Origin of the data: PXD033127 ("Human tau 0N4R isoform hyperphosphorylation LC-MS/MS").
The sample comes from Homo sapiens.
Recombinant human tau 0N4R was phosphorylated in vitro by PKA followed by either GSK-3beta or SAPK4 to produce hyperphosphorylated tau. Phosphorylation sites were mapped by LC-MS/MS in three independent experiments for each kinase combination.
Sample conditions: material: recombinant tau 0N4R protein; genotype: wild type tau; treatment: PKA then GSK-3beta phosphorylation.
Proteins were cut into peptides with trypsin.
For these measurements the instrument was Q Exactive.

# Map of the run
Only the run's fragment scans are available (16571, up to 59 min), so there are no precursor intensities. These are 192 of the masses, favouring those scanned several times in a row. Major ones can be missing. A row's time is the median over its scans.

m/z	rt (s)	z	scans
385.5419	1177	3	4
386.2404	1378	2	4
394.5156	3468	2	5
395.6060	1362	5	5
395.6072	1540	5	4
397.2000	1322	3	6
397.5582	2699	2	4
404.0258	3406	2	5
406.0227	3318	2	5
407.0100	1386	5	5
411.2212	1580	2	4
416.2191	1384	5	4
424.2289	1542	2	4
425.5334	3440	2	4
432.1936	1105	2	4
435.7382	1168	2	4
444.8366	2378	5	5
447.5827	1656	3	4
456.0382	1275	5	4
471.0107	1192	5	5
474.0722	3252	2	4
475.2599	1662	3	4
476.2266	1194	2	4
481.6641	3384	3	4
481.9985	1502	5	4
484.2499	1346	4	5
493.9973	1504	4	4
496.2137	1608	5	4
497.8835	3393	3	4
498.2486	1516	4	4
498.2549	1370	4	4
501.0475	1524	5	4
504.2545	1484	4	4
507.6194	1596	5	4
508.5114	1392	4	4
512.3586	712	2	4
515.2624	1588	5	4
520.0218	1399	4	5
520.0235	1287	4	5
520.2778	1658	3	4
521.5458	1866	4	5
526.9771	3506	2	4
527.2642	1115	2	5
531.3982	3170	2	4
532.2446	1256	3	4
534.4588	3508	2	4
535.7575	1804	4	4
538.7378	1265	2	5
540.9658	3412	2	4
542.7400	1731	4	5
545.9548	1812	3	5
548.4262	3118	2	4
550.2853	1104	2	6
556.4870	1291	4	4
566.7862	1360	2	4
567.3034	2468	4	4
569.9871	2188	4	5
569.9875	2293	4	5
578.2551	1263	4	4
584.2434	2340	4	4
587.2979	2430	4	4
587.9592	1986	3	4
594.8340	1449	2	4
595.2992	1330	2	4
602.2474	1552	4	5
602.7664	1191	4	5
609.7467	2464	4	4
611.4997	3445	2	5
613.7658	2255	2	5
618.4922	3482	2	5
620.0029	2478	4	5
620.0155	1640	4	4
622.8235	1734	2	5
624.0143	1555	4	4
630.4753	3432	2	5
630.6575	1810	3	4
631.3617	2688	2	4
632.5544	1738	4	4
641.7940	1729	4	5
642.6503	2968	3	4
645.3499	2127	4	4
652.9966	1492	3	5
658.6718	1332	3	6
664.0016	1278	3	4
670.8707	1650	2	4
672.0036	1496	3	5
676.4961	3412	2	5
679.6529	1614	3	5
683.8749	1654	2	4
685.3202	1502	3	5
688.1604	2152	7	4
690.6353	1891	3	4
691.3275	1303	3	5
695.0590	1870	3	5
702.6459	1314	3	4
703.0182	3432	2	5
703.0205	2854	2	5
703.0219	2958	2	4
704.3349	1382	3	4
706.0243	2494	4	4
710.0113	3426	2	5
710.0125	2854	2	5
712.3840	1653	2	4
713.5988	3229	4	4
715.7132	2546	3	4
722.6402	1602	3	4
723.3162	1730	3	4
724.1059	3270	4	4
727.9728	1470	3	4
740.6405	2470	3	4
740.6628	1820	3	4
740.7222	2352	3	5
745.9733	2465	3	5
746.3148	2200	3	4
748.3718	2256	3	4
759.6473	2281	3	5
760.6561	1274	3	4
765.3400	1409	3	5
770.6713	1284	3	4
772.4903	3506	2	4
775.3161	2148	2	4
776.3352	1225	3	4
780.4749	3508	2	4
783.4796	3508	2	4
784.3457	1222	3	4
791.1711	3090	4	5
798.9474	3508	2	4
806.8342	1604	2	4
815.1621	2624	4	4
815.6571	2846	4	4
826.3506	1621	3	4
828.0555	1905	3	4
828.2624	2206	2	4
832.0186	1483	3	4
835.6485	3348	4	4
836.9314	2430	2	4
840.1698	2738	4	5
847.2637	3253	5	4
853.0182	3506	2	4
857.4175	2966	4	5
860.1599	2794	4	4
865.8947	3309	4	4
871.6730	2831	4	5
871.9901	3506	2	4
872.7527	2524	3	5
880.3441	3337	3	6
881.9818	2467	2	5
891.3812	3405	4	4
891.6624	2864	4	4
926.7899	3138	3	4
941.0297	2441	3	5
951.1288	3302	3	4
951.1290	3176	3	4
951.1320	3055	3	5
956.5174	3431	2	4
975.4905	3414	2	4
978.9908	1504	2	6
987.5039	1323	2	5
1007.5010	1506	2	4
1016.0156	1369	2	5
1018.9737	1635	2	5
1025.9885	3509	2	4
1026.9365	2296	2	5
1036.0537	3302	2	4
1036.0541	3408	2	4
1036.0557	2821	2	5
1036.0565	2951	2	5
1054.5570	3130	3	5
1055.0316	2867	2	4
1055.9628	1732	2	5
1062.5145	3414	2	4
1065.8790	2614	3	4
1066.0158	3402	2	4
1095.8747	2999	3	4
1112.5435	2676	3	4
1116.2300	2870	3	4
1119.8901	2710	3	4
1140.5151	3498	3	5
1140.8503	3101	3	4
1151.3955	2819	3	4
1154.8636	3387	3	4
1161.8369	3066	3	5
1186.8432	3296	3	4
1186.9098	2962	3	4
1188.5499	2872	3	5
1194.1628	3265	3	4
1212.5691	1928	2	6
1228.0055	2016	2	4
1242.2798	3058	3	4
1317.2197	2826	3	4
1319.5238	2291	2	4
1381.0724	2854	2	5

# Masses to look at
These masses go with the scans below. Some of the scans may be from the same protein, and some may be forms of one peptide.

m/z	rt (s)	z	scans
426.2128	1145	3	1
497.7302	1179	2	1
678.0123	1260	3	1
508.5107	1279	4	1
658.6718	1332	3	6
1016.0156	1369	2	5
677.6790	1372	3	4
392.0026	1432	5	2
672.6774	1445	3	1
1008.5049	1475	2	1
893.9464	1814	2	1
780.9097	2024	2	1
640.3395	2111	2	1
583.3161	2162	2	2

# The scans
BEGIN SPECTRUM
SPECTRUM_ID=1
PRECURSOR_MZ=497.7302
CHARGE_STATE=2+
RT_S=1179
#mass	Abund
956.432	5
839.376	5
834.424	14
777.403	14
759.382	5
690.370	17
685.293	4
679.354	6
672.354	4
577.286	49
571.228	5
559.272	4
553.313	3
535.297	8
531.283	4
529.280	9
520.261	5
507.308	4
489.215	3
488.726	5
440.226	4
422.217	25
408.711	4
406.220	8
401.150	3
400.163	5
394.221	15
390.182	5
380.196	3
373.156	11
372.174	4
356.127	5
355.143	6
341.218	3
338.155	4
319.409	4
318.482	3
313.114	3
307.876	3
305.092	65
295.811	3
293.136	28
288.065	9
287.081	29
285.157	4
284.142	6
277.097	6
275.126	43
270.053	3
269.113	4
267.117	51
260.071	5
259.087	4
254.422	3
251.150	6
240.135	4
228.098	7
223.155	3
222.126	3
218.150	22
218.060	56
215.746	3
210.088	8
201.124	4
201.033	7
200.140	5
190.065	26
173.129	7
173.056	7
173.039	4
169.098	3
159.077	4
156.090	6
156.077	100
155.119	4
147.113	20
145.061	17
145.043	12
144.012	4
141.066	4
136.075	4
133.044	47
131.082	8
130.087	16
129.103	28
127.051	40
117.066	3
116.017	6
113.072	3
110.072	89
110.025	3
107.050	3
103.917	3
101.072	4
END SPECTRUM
Interpretation: C[+57.0215]GSLGNIHH
Estimated probability: 99%
Protein: Microtubule-associated protein tau (MAPT, P10636)
Matched peaks: imm. H = 110.072, internal-GS-CO = 117.066, internal-GS-H2O = 127.051, a1 = 133.044, internal-GS = 145.061, y1 = 156.077, internal-SL-CO = 173.129, a2 = 190.065, internal-SL = 201.124, b2 = 218.060, internal-IH-CO = 223.155, internal-IH = 251.150, y2-H2O = 275.126, a3 = 277.097, internal-LGN = 285.157, b3-H2O = 287.081, y2 = 293.136, b3 = 305.092, y7-H2O++ = 380.196, b4-H2O = 400.163, y3 = 406.220, y8-H2O++ = 408.711, internal-GNIH = 422.217, precursor-H2O++ = 488.726, precursor-NH3++ = 489.215, y4 = 520.261, b6-H2O = 571.228, y5 = 577.286, b7-NH3 = 685.293, y6 = 690.370, y7 = 777.403, y8 = 834.424

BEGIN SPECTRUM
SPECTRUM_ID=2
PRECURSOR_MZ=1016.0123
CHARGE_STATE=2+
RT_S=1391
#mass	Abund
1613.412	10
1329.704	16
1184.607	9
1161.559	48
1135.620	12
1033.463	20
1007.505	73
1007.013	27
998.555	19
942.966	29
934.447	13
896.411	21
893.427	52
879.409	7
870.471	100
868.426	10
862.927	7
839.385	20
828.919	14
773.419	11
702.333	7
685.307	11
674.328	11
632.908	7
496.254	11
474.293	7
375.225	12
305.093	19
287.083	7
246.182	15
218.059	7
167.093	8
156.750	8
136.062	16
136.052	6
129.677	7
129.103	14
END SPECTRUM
Against scan 1, this peptide measures about 1036.56 Da heavier. Shared peaks include scan 1's b2 and b3. Shifted by that mass: that scan's y2 to 1329.704 (y12 here).
Interpretation: C[+57.0215]GSLGNIH[+57.0215]HKPGGGQVEVK
Estimated probability: 70%
Protein: Microtubule-associated protein tau (MAPT, P10636), if the peptide is right
Matched peaks: y1-H2O = 129.103, b2 = 218.059, y2 = 246.182, b3-H2O = 287.083, b3 = 305.093, y3 = 375.225, y4 = 474.293, internal-PGGGQV = 496.254, a7 = 674.328, b7-NH3 = 685.307, b7 = 702.333, y8 = 773.419, b16++ = 828.919, y9 = 870.471, b17++ = 893.427, b8 = 896.411, b18-NH3++ = 934.447, b18++ = 942.966, y10 = 998.555, precursor-H2O++ = 1007.013, precursor-NH3++ = 1007.505, b9 = 1033.463, y11 = 1135.620, b10 = 1161.559, y12 = 1329.704

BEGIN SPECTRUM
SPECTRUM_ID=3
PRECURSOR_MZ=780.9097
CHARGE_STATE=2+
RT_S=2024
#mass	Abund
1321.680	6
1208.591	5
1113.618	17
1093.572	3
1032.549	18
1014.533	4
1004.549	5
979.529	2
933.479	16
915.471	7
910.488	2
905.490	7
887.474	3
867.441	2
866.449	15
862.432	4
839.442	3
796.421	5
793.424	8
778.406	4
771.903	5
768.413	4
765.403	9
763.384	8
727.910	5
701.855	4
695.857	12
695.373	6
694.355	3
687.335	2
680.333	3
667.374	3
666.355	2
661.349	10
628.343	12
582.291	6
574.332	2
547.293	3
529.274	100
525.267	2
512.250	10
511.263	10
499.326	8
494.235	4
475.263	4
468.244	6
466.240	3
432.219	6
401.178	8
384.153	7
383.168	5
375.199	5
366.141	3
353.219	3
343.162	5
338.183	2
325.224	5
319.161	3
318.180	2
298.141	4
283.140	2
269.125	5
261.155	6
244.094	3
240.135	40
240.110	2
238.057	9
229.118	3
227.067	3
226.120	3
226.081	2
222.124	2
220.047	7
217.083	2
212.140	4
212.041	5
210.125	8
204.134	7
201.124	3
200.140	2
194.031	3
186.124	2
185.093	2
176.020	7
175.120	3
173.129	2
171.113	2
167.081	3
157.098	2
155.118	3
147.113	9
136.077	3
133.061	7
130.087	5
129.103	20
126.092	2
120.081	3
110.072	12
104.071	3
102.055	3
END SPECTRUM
Interpretation: IGS[-18.0106]LDNITHVPGGGNK
Estimated probability: 90%
Protein: Microtubule-associated protein tau (MAPT, P10636)
Matched peaks: imm. H = 110.072, y1-H2O = 129.103, y1-NH3 = 130.087, y1 = 147.113, b2 = 171.113, internal-LD-CO = 201.124, a3 = 212.140, b3-H2O = 222.124, internal-LD = 229.118, b3 = 240.135, y2 = 261.155, internal-PGGG = 269.125, internal-S[-18.0106]LD = 298.141, y3 = 318.180, a4 = 325.224, internal-THV = 338.183, internal-LDN = 343.162, b4 = 353.219, y4 = 375.199, internal-PGGGN = 383.168, y5 = 432.219, internal-NITH = 466.240, b5 = 468.244, y6-NH3 = 512.250, y6 = 529.274, y11++ = 547.293, b6 = 582.291, y7 = 628.343, y13++ = 661.349, a7 = 667.374, b7 = 695.373, y14++ = 695.857, y8 = 765.403, precursor-H2O++ = 771.903, b8-H2O = 778.406, b8 = 796.421, y9 = 866.449, a9 = 905.490, b9-H2O = 915.471, b9 = 933.479, y10 = 979.529, a10 = 1004.549, b10-H2O = 1014.533, b10 = 1032.549, y11 = 1093.572, y12 = 1208.591, y13 = 1321.680

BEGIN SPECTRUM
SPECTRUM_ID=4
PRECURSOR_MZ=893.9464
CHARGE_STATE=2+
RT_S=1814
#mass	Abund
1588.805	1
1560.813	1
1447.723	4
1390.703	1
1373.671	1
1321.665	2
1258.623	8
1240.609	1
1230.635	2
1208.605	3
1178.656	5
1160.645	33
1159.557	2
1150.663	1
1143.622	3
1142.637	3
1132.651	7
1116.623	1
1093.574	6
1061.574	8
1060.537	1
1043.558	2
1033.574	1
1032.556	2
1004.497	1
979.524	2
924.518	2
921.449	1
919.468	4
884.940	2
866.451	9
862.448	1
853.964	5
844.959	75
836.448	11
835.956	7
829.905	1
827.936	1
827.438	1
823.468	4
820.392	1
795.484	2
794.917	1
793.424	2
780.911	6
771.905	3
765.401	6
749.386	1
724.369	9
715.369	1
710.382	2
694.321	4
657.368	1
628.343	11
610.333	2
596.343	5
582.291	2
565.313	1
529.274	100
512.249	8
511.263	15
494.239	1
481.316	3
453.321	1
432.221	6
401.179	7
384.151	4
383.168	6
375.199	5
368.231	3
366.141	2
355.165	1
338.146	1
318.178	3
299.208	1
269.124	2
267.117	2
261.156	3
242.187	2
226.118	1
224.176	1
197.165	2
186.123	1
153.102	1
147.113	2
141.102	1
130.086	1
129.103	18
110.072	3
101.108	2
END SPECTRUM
Relative to scan 3, this peptide measures about 226.07 Da heavier. Recurring here: that scan's y4, y5, y6, y7, y8, y9, y11 and y12. Moved by the same mass: that scan's b5 to 694.321 (b6 here), b7 to 921.449 (b8 here), b9 to 1159.557 (b10 here), b10 to 1258.623 (b11 here).
Interpretation: KIGS[+79.9663]LDNITHVPGGGNK
Estimated probability: 99%
Protein: Microtubule-associated protein tau (MAPT, P10636)
Matched peaks: a1 = 101.108, imm. H = 110.072, y1-H2O = 129.103, y1-NH3 = 130.086, y1 = 147.113, b2-H2O = 224.176, b2 = 242.187, y2 = 261.156, internal-PGGG = 269.124, b3 = 299.208, y3 = 318.178, b4-H3PO4 = 368.231, y4 = 375.199, internal-PGGGN = 383.168, y5 = 432.221, b5-H3PO4 = 481.316, y6-NH3 = 512.249, y6 = 529.274, b6-H3PO4 = 596.343, y7 = 628.343, b6 = 694.321, b7-H3PO4 = 710.382, y15-H3PO4++ = 724.369, y8 = 765.401, b16-H3PO4++ = 771.905, y16-H3PO4++ = 780.911, b8-H3PO4 = 823.468, y16++ = 829.905, precursor-H3PO4++ = 844.959, y9 = 866.451, precursor-H2O++ = 884.940, b8 = 921.449, b9-H3PO4 = 924.518, b10-H3PO4 = 1061.574, y11 = 1093.574, b10 = 1159.557, b11-H3PO4 = 1160.645, y12 = 1208.605, a11 = 1230.635, b11-H2O = 1240.609, b11 = 1258.623, y14-H3PO4 = 1390.703, y15-H3PO4 = 1447.723, y16-H3PO4 = 1560.813

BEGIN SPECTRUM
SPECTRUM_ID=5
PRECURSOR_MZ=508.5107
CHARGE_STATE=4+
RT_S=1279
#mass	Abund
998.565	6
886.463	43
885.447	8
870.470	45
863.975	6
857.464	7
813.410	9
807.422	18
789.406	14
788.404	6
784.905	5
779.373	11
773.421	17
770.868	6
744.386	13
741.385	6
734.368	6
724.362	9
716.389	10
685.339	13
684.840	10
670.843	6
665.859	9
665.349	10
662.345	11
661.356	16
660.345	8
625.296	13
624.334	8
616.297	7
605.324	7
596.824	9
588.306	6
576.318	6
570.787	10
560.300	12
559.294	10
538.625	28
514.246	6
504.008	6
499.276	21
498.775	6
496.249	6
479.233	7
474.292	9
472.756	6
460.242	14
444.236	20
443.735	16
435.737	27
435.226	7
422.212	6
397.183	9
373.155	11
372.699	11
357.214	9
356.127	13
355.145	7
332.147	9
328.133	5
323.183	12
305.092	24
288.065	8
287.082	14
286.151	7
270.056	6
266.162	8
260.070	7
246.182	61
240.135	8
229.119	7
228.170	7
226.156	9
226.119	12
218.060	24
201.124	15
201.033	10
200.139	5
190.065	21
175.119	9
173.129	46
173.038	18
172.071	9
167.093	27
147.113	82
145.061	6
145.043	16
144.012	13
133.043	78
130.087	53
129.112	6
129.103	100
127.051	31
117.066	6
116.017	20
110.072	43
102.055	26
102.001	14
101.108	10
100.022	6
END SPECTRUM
Interpretation: C[+57.0215]GSLGNIHH[+57.0215]KPGGGQVEVK
Estimated probability: 70%
Could also be: C[+57.0215]GSLGNIH[+57.0215]HKPGGGQVEVK (10%); C[+57.0215]GSLGNIHHK[+57.0215]PGGGQVEVK (5%)
Protein: Microtubule-associated protein tau (MAPT, P10636)
Matched peaks (best match): imm. K = 101.108, imm. E = 102.055, imm. H = 110.072, internal-GS-CO = 117.066, internal-GS-H2O = 127.051, y1-H2O = 129.103, y1-NH3 = 130.087, a1 = 133.043, internal-GS = 145.061, y1 = 147.113, internal-GN = 172.071, internal-SL-CO = 173.129, a2 = 190.065, internal-SL = 201.124, b2 = 218.060, internal-KP = 226.156, y2-H2O = 228.170, internal-VE = 229.119, y2 = 246.182, b3-H2O = 287.082, b3 = 305.092, internal-H[+57.0215]K = 323.183, internal-HH[+57.0215] = 332.147, y3-H2O = 357.214, internal-PGGGQ = 397.183, y9++ = 435.737, internal-HH[+57.0215]K = 460.242, y4 = 474.292, internal-PGGGQV = 496.249, precursor-H2O++++ = 504.008, y15+++ = 538.625, y16+++ = 576.318, y11-NH3++ = 588.306, y11++ = 596.824, y17+++ = 605.324, y18+++ = 624.334, y12++ = 665.349, y7 = 716.389, b15-NH3++ = 770.868, y8 = 773.421, b15++ = 779.373, y15++ = 807.422, y16++ = 863.975, y9 = 870.470, y10 = 998.565

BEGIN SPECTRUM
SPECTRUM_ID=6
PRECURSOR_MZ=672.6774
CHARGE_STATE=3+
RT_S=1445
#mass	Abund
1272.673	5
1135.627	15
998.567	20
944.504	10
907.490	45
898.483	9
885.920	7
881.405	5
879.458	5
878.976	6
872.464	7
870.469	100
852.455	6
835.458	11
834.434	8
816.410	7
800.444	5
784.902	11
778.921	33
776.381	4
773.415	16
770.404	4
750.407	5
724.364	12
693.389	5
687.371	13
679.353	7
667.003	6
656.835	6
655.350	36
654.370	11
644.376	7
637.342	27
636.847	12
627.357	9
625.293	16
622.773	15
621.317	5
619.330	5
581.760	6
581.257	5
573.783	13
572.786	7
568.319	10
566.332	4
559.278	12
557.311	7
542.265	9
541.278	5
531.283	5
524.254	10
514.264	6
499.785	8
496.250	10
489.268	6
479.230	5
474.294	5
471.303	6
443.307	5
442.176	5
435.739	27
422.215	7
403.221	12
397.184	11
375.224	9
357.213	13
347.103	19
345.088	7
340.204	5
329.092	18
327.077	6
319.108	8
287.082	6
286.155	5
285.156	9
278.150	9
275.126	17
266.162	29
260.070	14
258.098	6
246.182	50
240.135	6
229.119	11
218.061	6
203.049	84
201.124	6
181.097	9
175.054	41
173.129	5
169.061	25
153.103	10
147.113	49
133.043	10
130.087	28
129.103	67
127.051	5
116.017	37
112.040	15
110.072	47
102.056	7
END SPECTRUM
Interpretation: [+42.0106]-C[+57.0215]GSLGNIHHKPGGGQVEVK
Estimated probability: 90%
Protein: Microtubule-associated protein tau (MAPT, P10636)
Matched peaks: imm. E = 102.056, imm. H = 110.072, y1-H2O = 129.103, y1-NH3 = 130.087, imm. C(cam) = 133.043, y1 = 147.113, internal-SL-CO = 173.129, a1 = 175.054, internal-SL = 201.124, b1 = 203.049, internal-VE = 229.119, y2 = 246.182, b2 = 260.070, internal-HK = 266.162, internal-HH = 275.126, internal-LGN = 285.156, a3 = 319.108, b3-H2O = 329.092, b3 = 347.103, y3-H2O = 357.213, y3 = 375.224, internal-PGGGQ = 397.184, internal-HHK = 403.221, internal-GNIH = 422.215, y9++ = 435.739, b4-H2O = 442.176, y4 = 474.294, internal-PGGGQV = 496.250, y10++ = 499.785, y16+++ = 557.311, y11++ = 568.319, b10++ = 573.783, y12++ = 636.847, precursor-NH3+++ = 667.003, y13++ = 693.389, y14++ = 750.407, y15-NH3++ = 770.404, y8 = 773.415, y15++ = 778.921, y16++ = 835.458, y9-H2O = 852.455, y9 = 870.469, y17++ = 878.976, b8 = 881.405, b17++ = 885.920, y18-H2O++ = 898.483, y18++ = 907.490, y10 = 998.567, y11 = 1135.627, y12 = 1272.673

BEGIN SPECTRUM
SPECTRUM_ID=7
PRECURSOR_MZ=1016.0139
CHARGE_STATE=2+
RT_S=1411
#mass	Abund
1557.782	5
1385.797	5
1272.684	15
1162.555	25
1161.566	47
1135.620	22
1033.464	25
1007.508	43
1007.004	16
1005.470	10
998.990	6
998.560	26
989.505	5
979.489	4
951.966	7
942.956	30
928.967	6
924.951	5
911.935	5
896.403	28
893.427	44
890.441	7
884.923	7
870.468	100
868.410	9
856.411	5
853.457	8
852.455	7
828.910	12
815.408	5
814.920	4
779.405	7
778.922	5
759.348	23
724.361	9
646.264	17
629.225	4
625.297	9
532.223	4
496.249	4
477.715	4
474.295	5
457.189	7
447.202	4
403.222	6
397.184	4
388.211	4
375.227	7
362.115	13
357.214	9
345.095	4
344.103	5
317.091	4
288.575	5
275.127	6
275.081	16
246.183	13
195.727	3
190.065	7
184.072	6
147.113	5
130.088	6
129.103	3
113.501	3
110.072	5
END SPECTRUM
Relative to scan 6, this peptide measures about 15.00 Da heavier. Shared peaks include that scan's y2, y3, y4, y9, y10, y11, y12 and y15++. Moved by the same mass, divided by the ion's charge: scan 6's b2 to 275.081, b3 to 362.115, b8 to 896.403, b17++ to 893.427.
Interpretation: [+57.0215]-C[+57.0215]GSLGNIHHKPGGGQVEVK
Estimated probability: 75%
Protein: Microtubule-associated protein tau (MAPT, P10636), if the peptide is right
Matched peaks: imm. H = 110.072, y1-H2O = 129.103, y1-NH3 = 130.088, y1 = 147.113, a1 = 190.065, y2 = 246.183, b2 = 275.081, internal-HH = 275.127, b3-H2O = 344.103, y3-H2O = 357.214, b3 = 362.115, y3 = 375.227, internal-IHH = 388.211, internal-PGGGQ = 397.184, internal-HHK = 403.222, b4-H2O = 457.189, y4 = 474.295, internal-PGGGQV = 496.249, b5 = 532.223, b6-NH3 = 629.225, b6 = 646.264, b7 = 759.348, y15++ = 778.922, b16++ = 828.910, y9-H2O = 852.455, y9-NH3 = 853.457, a8 = 868.410, y9 = 870.468, b17-NH3++ = 884.923, b17++ = 893.427, b8 = 896.403, b18++ = 942.956, y10 = 998.560, a9 = 1005.470, precursor-H2O++ = 1007.004, precursor-NH3++ = 1007.508, b9 = 1033.464, y11 = 1135.620, b10 = 1161.566, y12 = 1272.684

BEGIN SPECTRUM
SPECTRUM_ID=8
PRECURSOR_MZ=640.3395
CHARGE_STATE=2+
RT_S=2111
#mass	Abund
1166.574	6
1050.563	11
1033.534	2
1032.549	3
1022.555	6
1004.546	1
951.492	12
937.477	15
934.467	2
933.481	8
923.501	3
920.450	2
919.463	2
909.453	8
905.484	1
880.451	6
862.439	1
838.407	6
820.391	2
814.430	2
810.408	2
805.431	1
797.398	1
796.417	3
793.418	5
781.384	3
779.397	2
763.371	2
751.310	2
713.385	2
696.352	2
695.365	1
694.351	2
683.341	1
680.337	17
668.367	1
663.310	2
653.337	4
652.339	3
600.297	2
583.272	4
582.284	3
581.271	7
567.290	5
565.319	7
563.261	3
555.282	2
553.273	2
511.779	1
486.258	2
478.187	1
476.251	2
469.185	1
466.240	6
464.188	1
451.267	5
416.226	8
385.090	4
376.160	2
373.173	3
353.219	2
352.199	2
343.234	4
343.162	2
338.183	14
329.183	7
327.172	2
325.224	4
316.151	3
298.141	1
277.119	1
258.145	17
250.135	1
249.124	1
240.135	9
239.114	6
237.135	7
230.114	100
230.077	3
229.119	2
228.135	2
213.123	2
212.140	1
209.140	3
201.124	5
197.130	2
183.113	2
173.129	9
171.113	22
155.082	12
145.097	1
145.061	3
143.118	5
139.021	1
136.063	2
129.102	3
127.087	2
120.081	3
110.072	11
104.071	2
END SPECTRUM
Interpretation: IGSLDNITHVPGG
Estimated probability: 99%
Protein: Microtubule-associated protein tau (MAPT, P10636)
Matched peaks: imm. H = 110.072, internal-PG-CO = 127.087, a2 = 143.118, internal-GS = 145.061, internal-PG = 155.082, b2 = 171.113, internal-SL-CO = 173.129, internal-SL-H2O = 183.113, internal-VP = 197.130, internal-SL = 201.124, internal-HV-CO = 209.140, internal-NI = 228.135, internal-LD = 229.119, internal-DN = 230.077, y3 = 230.114, internal-HV = 237.135, internal-TH = 239.114, b3-H2O = 240.135, b3 = 258.145, internal-SLD-H2O = 298.141, internal-SLD = 316.151, y4 = 329.183, internal-THV = 338.183, internal-LDN = 343.162, internal-ITH = 352.199, b4-H2O = 353.219, internal-GSLD = 373.173, internal-ITHV = 451.267, y5 = 466.240, b9++ = 476.251, b5 = 486.258, y11++ = 555.282, y6 = 567.290, b6-H2O = 582.284, b6-NH3 = 583.272, b6 = 600.297, b7-H2O = 695.365, b7-NH3 = 696.352, b7 = 713.385, b8-H2O = 796.417, b8-NH3 = 797.398, b8 = 814.430, y9 = 909.453, a9 = 923.501, b9-H2O = 933.481, b9-NH3 = 934.467, b9 = 951.492, b10-H2O = 1032.549, b10-NH3 = 1033.534, b10 = 1050.563, y12 = 1166.574

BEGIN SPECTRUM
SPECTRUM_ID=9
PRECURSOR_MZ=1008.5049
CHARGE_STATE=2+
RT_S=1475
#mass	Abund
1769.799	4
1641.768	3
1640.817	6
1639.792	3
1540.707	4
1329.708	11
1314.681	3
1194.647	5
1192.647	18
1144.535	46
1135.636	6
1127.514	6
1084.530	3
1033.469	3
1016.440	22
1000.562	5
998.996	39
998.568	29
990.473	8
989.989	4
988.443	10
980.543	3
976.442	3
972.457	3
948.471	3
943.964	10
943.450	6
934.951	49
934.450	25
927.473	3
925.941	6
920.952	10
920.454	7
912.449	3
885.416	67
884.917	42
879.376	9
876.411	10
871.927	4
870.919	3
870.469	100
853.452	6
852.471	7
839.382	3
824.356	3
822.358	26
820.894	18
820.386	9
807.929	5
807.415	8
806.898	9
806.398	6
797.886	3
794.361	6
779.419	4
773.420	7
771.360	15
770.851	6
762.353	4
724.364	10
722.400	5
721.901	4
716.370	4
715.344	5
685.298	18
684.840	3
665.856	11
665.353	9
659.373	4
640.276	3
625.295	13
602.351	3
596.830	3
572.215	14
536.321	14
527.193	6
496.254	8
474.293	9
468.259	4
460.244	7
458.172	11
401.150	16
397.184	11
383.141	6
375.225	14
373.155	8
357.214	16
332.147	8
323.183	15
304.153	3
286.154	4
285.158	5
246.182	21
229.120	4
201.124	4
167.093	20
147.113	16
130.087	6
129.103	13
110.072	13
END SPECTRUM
Interpretation: C[+57.0215]GSLGNIHHK[+42.0106]PGGGQVEVK
Estimated probability: 35%
Protein: Microtubule-associated protein tau (MAPT, P10636), if the peptide is right
Matched peaks: imm. H = 110.072, y1-H2O = 129.103, y1-NH3 = 130.087, y1 = 147.113, y2 = 246.182, internal-LGN = 285.158, y3-H2O = 357.214, y3 = 375.225, internal-PGGGQ = 397.184, y4 = 474.293, internal-PGGGQV = 496.254, b6-NH3 = 572.215, y5 = 602.351, y6 = 659.373, b7-NH3 = 685.298, y8 = 773.420, b8-NH3 = 822.358, b8 = 839.382, y9 = 870.469, b9 = 976.442, y12 = 1314.681

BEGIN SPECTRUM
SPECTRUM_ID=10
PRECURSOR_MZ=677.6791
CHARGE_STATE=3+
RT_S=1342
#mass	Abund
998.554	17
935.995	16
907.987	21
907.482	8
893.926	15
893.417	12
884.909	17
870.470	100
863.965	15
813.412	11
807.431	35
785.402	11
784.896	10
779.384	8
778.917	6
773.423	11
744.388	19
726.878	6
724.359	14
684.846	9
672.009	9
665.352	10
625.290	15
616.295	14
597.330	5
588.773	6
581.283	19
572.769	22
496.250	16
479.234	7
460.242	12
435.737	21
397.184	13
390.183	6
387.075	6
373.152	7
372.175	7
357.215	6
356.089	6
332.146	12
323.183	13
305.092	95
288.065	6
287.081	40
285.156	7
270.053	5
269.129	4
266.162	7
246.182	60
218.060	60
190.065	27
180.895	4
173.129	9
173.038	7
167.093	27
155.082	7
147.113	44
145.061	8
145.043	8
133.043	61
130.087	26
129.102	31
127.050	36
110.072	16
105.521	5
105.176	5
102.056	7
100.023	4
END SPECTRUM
Interpretation: C[+57.0215]GSLGNIH[+57.0215]HKPGGGQVEVK
Estimated probability: 35%
Could also be: C[+57.0215]GSLGNIHH[+57.0215]KPGGGQVEVK (35%)
Protein: Microtubule-associated protein tau (MAPT, P10636), if the peptide is right
Matched peaks (best match): imm. E = 102.056, imm. H = 110.072, internal-GS-H2O = 127.050, y1-H2O = 129.102, y1-NH3 = 130.087, a1 = 133.043, internal-GS = 145.061, y1 = 147.113, internal-PG = 155.082, a2 = 190.065, b2 = 218.060, y2 = 246.182, internal-HK = 266.162, internal-LGN = 285.156, b3-H2O = 287.081, b3 = 305.092, internal-H[+57.0215]H = 332.146, y3-H2O = 357.215, internal-PGGGQ = 397.184, y9++ = 435.737, internal-H[+57.0215]HK = 460.242, internal-GNIH[+57.0215] = 479.234, internal-PGGGQV = 496.250, b10-NH3++ = 572.769, b10++ = 581.283, y12++ = 665.352, precursor-NH3+++ = 672.009, y8 = 773.423, y14++ = 778.917, y15++ = 807.431, y16++ = 863.965, y9 = 870.470, b17-NH3++ = 884.909, b17++ = 893.417, b17++ iso1 = 893.926, y17++ = 907.482, y18++ = 935.995, y10 = 998.554

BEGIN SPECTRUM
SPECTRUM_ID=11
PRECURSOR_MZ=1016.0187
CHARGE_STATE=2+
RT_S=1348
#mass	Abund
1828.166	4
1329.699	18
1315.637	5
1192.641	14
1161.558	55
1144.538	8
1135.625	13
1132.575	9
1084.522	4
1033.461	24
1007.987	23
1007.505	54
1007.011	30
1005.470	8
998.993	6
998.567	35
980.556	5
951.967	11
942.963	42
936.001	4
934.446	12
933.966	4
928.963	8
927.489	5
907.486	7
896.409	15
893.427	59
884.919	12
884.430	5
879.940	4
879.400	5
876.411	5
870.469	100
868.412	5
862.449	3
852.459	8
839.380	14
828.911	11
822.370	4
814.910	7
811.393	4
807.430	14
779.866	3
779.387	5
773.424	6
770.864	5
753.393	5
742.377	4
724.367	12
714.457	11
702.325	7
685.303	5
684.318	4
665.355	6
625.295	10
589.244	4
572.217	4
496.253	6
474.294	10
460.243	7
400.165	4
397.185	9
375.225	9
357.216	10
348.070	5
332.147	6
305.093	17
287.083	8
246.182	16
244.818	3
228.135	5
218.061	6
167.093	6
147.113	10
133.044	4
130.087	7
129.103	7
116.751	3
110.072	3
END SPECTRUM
Interpretation: C[+57.0215]GSLGNIH[+57.0215]HKPGGGQVEVK
Estimated probability: 50%
Could also be: C[+57.0215]GSLGNIHH[+57.0215]KPGGGQVEVK (25%)
Protein: Microtubule-associated protein tau (MAPT, P10636), if the peptide is right
Matched peaks (best match): imm. H = 110.072, y1-H2O = 129.103, y1-NH3 = 130.087, a1 = 133.044, y1 = 147.113, b2 = 218.061, internal-NI = 228.135, y2 = 246.182, b3-H2O = 287.083, b3 = 305.093, internal-H[+57.0215]H = 332.147, y3-H2O = 357.216, y3 = 375.225, internal-PGGGQ = 397.185, b4-H2O = 400.165, internal-H[+57.0215]HK = 460.243, y4 = 474.294, internal-PGGGQV = 496.253, b6-NH3 = 572.217, b6 = 589.244, y12++ = 665.355, b7-H2O = 684.318, b7-NH3 = 685.303, b7 = 702.325, b15-NH3++ = 770.864, y8 = 773.424, y15++ = 807.430, b16++ = 828.911, y9-H2O = 852.459, a8 = 868.412, y9 = 870.469, b17-H2O++ = 884.430, b17-NH3++ = 884.919, b17++ = 893.427, b8 = 896.409, y17++ = 907.486, y18-NH3++ = 927.489, b18-H2O++ = 933.966, b18-NH3++ = 934.446, y18++ = 936.001, b18++ = 942.963, y10-H2O = 980.556, y10 = 998.567, a9 = 1005.470, precursor-H2O++ = 1007.011, precursor-NH3++ = 1007.505, b9 = 1033.461, y11 = 1135.625, b10-NH3 = 1144.538, b10 = 1161.558, b12 = 1315.637, y12 = 1329.699

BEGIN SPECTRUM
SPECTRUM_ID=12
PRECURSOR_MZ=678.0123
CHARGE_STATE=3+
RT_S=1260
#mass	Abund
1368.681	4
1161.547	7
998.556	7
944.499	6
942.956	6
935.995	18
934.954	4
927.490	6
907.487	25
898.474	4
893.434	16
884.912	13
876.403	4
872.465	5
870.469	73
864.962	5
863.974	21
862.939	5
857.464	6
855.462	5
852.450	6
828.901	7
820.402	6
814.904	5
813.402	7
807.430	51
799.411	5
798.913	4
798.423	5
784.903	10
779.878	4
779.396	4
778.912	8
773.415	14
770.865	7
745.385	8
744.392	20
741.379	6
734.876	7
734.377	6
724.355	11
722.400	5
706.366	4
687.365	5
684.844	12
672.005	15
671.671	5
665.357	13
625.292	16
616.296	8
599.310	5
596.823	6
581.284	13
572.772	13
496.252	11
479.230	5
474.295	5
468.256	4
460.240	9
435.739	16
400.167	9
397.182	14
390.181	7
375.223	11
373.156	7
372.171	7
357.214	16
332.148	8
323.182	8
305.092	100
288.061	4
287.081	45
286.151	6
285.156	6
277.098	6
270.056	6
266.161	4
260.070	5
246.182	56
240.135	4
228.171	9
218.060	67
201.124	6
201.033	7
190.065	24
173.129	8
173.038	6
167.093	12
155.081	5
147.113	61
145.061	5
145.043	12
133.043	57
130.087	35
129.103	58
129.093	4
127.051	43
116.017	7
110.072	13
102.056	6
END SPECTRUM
Interpretation: unidentified

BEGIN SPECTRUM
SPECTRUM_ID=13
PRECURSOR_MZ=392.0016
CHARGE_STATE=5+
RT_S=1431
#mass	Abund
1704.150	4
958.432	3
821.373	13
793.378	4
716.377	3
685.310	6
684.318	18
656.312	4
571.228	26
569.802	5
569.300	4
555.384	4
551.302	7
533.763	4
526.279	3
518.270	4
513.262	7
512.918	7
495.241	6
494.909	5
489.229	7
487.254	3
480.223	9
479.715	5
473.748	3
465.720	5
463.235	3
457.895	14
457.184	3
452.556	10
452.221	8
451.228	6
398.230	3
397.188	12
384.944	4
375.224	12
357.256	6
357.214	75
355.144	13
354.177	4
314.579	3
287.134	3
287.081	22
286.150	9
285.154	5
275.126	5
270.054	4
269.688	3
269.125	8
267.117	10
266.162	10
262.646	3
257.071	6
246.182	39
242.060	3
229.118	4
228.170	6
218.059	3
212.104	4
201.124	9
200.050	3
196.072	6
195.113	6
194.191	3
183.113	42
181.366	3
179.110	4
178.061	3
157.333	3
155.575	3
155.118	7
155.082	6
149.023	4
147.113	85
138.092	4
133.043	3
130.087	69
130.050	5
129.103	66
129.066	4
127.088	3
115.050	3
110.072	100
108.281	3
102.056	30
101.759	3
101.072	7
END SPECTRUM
Relative to scan 6, this peptide measures about 60.04 Da lighter. The peaks in common include scan 6's y1, y2 and y3. Moved by the same mass: that scan's b8 to 821.373.
Interpretation: C[+57.0215]GS[-18.0106]LGNIHHKPGGGQVEVK
Estimated probability: 90%
Protein: Microtubule-associated protein tau (MAPT, P10636)
Matched peaks: imm. Q = 101.072, imm. E = 102.056, imm. H = 110.072, internal-GG = 115.050, internal-PG-CO = 127.088, y1-H2O = 129.103, y1-NH3 = 130.087, a1 = 133.043, y1 = 147.113, internal-PG = 155.082, internal-S[-18.0106]L-CO = 155.118, y3-H2O++ = 179.110, internal-S[-18.0106]L = 183.113, b2-H2O = 200.050, internal-VE-CO = 201.124, internal-PGG = 212.104, b2 = 218.059, y2-H2O = 228.170, internal-VE = 229.118, y2 = 246.182, internal-HK = 266.162, internal-PGGG = 269.125, internal-HH = 275.126, internal-LGN = 285.154, b3 = 287.081, internal-S[-18.0106]LGN = 354.177, y3-H2O = 357.214, y3 = 375.224, b14+++ = 452.221, b14+++ iso1 = 452.556, b5 = 457.184, b9++ = 479.715, b15+++ = 494.909, b15+++ iso1 = 495.241, b6 = 571.228, b7 = 684.318, a8 = 793.378, b8 = 821.373, b9 = 958.432

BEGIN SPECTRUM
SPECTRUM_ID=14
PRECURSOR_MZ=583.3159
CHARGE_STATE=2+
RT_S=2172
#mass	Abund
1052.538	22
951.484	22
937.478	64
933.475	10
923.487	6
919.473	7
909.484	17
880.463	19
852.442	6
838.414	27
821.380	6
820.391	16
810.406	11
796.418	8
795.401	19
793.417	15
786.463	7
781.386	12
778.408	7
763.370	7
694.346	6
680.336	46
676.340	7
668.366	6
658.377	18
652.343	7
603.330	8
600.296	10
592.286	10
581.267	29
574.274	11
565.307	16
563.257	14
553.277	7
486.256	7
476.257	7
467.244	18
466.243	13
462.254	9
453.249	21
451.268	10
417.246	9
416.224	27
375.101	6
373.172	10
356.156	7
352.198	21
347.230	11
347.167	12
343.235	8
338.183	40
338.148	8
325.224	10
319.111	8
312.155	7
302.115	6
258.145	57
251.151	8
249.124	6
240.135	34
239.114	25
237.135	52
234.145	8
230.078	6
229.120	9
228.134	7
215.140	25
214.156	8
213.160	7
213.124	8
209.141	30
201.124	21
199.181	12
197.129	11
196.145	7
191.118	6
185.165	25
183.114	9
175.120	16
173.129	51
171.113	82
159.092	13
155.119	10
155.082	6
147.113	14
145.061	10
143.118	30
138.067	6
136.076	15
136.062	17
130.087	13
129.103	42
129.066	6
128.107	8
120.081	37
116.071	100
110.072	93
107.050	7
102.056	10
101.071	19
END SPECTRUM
Against scan 8, the neutral mass is about 114.05 Da lighter. Shared peaks include scan 8's b2, b3, b5, b6 and b9. Moved by the same mass: that scan's y3 to 116.071 (y1 here), y4 to 215.140 (y2 here), y5 to 352.198 (y3 here), y6 to 453.249 (y4 here), y9 to 795.401 (y7 here).
Interpretation: IGSLDNITHVP
Estimated probability: 99%
Protein: Microtubule-associated protein tau (MAPT, P10636)
Matched peaks: imm. H = 110.072, y1 = 116.071, a2 = 143.118, b2 = 171.113, y2-H2O = 197.129, y2 = 215.140, b3-H2O = 240.135, b3 = 258.145, internal-THV = 338.183, y3 = 352.198, internal-GSLD = 373.172, internal-ITHV = 451.268, y4 = 453.249, internal-NITH = 466.243, b9-H2O++ = 467.244, b5 = 486.256, b6 = 600.296, y7 = 795.401, b8-H2O = 796.418, b9-H2O = 933.475, b9 = 951.484, y10 = 1052.538

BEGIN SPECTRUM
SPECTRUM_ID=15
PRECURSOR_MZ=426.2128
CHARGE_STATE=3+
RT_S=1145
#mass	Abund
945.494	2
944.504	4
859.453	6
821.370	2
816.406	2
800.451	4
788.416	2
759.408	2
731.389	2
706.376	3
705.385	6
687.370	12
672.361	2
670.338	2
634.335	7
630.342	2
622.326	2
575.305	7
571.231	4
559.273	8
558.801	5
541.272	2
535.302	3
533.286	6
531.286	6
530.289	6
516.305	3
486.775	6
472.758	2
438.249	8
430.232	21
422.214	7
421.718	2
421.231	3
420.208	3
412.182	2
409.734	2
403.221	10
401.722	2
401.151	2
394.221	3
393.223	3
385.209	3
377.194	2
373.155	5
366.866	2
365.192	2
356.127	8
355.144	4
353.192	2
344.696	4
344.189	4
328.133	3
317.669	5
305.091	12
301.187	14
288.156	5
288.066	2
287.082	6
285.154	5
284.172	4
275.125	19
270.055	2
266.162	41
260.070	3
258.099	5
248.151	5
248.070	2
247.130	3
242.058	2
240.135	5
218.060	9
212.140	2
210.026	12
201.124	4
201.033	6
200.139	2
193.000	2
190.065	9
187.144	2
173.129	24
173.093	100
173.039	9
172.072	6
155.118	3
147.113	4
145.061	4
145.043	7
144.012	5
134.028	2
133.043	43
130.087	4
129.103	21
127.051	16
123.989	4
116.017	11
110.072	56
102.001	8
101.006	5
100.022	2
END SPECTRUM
Against scan 1, the neutral mass is about 282.17 Da heavier. Recurring here: that scan's b2 and b3. Moved by the same mass: that scan's y1 to 438.249 (y4 here), y2 to 575.305 (y5 here), y5 to 859.453 (y8 here).
Interpretation: C[+57.0215]GSLGNIHHKPG
Estimated probability: 99%
Protein: Microtubule-associated protein tau (MAPT, P10636)
Matched peaks: imm. H = 110.072, internal-GS-H2O = 127.051, a1 = 133.043, internal-GS = 145.061, internal-GN = 172.072, y2 = 173.093, internal-SL-CO = 173.129, a2 = 190.065, internal-SL = 201.124, b2 = 218.060, internal-HH-CO = 247.130, internal-HK = 266.162, internal-HH = 275.125, internal-LGN = 285.154, b3-H2O = 287.082, y5++ = 288.156, y3 = 301.187, b3 = 305.091, y6++ = 344.696, internal-NIH = 365.192, y7++ = 401.722, internal-HHK = 403.221, precursor-H2O+++ = 420.208, y8-NH3++ = 421.718, internal-GNIH = 422.214, y8++ = 430.232, y4 = 438.249, y9++ = 486.775, internal-IHHK = 516.305, y10++ = 530.289, y11++ = 558.801, b6-H2O = 571.231, y5 = 575.305, b8-H2O = 821.370, y8 = 859.453

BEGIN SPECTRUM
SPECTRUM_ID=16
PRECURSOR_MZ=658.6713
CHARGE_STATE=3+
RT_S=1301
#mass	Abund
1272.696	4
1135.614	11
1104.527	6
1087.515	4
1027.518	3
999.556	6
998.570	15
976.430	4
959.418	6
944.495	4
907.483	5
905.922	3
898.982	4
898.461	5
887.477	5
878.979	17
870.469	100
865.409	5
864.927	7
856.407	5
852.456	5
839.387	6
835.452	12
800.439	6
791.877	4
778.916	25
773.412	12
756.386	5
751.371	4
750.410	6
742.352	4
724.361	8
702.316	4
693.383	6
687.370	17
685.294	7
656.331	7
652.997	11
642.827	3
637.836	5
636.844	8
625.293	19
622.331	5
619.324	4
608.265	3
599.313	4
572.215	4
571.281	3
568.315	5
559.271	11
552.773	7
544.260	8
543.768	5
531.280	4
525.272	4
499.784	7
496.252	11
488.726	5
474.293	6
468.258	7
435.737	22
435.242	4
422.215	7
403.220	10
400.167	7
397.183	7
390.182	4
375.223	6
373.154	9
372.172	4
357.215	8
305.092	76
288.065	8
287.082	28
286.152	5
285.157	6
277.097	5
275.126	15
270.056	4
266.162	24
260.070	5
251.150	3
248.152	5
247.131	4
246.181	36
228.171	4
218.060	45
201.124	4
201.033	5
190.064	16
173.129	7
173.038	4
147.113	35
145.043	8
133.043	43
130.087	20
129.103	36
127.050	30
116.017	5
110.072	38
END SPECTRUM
Relative to scan 13, the neutral mass is about 18.02 Da heavier. Shared peaks include that scan's b2, y1, y2 and y3. Moved by the same mass, divided by the ion's charge: that scan's b8 to 839.387, b9 to 976.430, b9++ to 488.726.
Interpretation: C[+57.0215]GSLGNIHHKPGGGQVEVK
Estimated probability: 99%
Protein: Microtubule-associated protein tau (MAPT, P10636)
Matched peaks: imm. H = 110.072, y1-H2O = 129.103, y1-NH3 = 130.087, a1 = 133.043, y1 = 147.113, internal-SL-CO = 173.129, a2 = 190.064, internal-SL = 201.124, b2 = 218.060, y2-H2O = 228.171, y2 = 246.181, internal-HH-CO = 247.131, internal-IH = 251.150, internal-HK = 266.162, internal-HH = 275.126, a3 = 277.097, internal-LGN = 285.157, b3-H2O = 287.082, b3 = 305.092, y3-H2O = 357.215, y3 = 375.223, internal-PGGGQ = 397.183, b4-H2O = 400.167, internal-HHK = 403.220, internal-GNIH = 422.215, y9++ = 435.737, y4 = 474.293, b9++ = 488.726, internal-PGGGQV = 496.252, y10++ = 499.784, b10-H2O++ = 543.768, b10-NH3++ = 544.260, b10++ = 552.773, y11++ = 568.315, b6-NH3 = 572.215, y12++ = 636.844, precursor-NH3+++ = 652.997, b7-NH3 = 685.294, y13++ = 693.383, b7 = 702.316, b15-NH3++ = 742.352, y14++ = 750.410, y8-NH3 = 756.386, y8 = 773.412, y15++ = 778.916, b16-NH3++ = 791.877, y16++ = 835.452, b8 = 839.387, y9-H2O = 852.456, b17-NH3++ = 856.407, b17++ = 864.927, y9 = 870.469, y17++ = 878.979, y18-NH3++ = 898.982, b18-NH3++ = 905.922, y18++ = 907.483, b9-NH3 = 959.418, b9 = 976.430, y10 = 998.570, b10-NH3 = 1087.515, b10 = 1104.527, y11 = 1135.614, y12 = 1272.696

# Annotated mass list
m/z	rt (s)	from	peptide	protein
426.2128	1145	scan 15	C[+57.0215]GSLGNIHHKPG	MAPT
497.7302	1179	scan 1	C[+57.0215]GSLGNIHH	MAPT
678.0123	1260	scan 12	unknown	-
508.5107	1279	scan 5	C[+57.0215]GSLGNIHH[+57.0215]KPGGGQVEVK (site uncertain)	MAPT
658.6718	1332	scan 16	C[+57.0215]GSLGNIHHKPGGGQVEVK	MAPT
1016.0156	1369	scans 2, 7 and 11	[+57.0215]-C[+57.0215]GSLGNIHHKPGGGQVEVK (uncertain)	MAPT, if the peptide is right
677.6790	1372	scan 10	C[+57.0215]GSLGNIH[+57.0215]HKPGGGQVEVK (only a guess)	MAPT, if the peptide is right
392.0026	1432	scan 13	C[+57.0215]GS[-18.0106]LGNIHHKPGGGQVEVK	MAPT
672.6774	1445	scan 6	[+42.0106]-C[+57.0215]GSLGNIHHKPGGGQVEVK	MAPT
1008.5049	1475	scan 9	C[+57.0215]GSLGNIHHK[+42.0106]PGGGQVEVK (only a guess)	MAPT, if the peptide is right
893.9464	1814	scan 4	KIGS[+79.9663]LDNITHVPGGGNK	MAPT
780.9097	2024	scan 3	IGS[-18.0106]LDNITHVPGGGNK	MAPT
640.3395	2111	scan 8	IGSLDNITHVPGG	MAPT
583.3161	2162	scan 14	IGSLDNITHVP	MAPT

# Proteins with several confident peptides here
- Scans 1, 3, 4, 5, 6, 8, 13, 14, 15 and 16: 7 peptides of Microtubule-associated protein tau (MAPT, P10636). These scans cover residues 639-657 and 670-686 of its 758 residues. Scans 2, 7, 9, 10 and 11 may belong here too.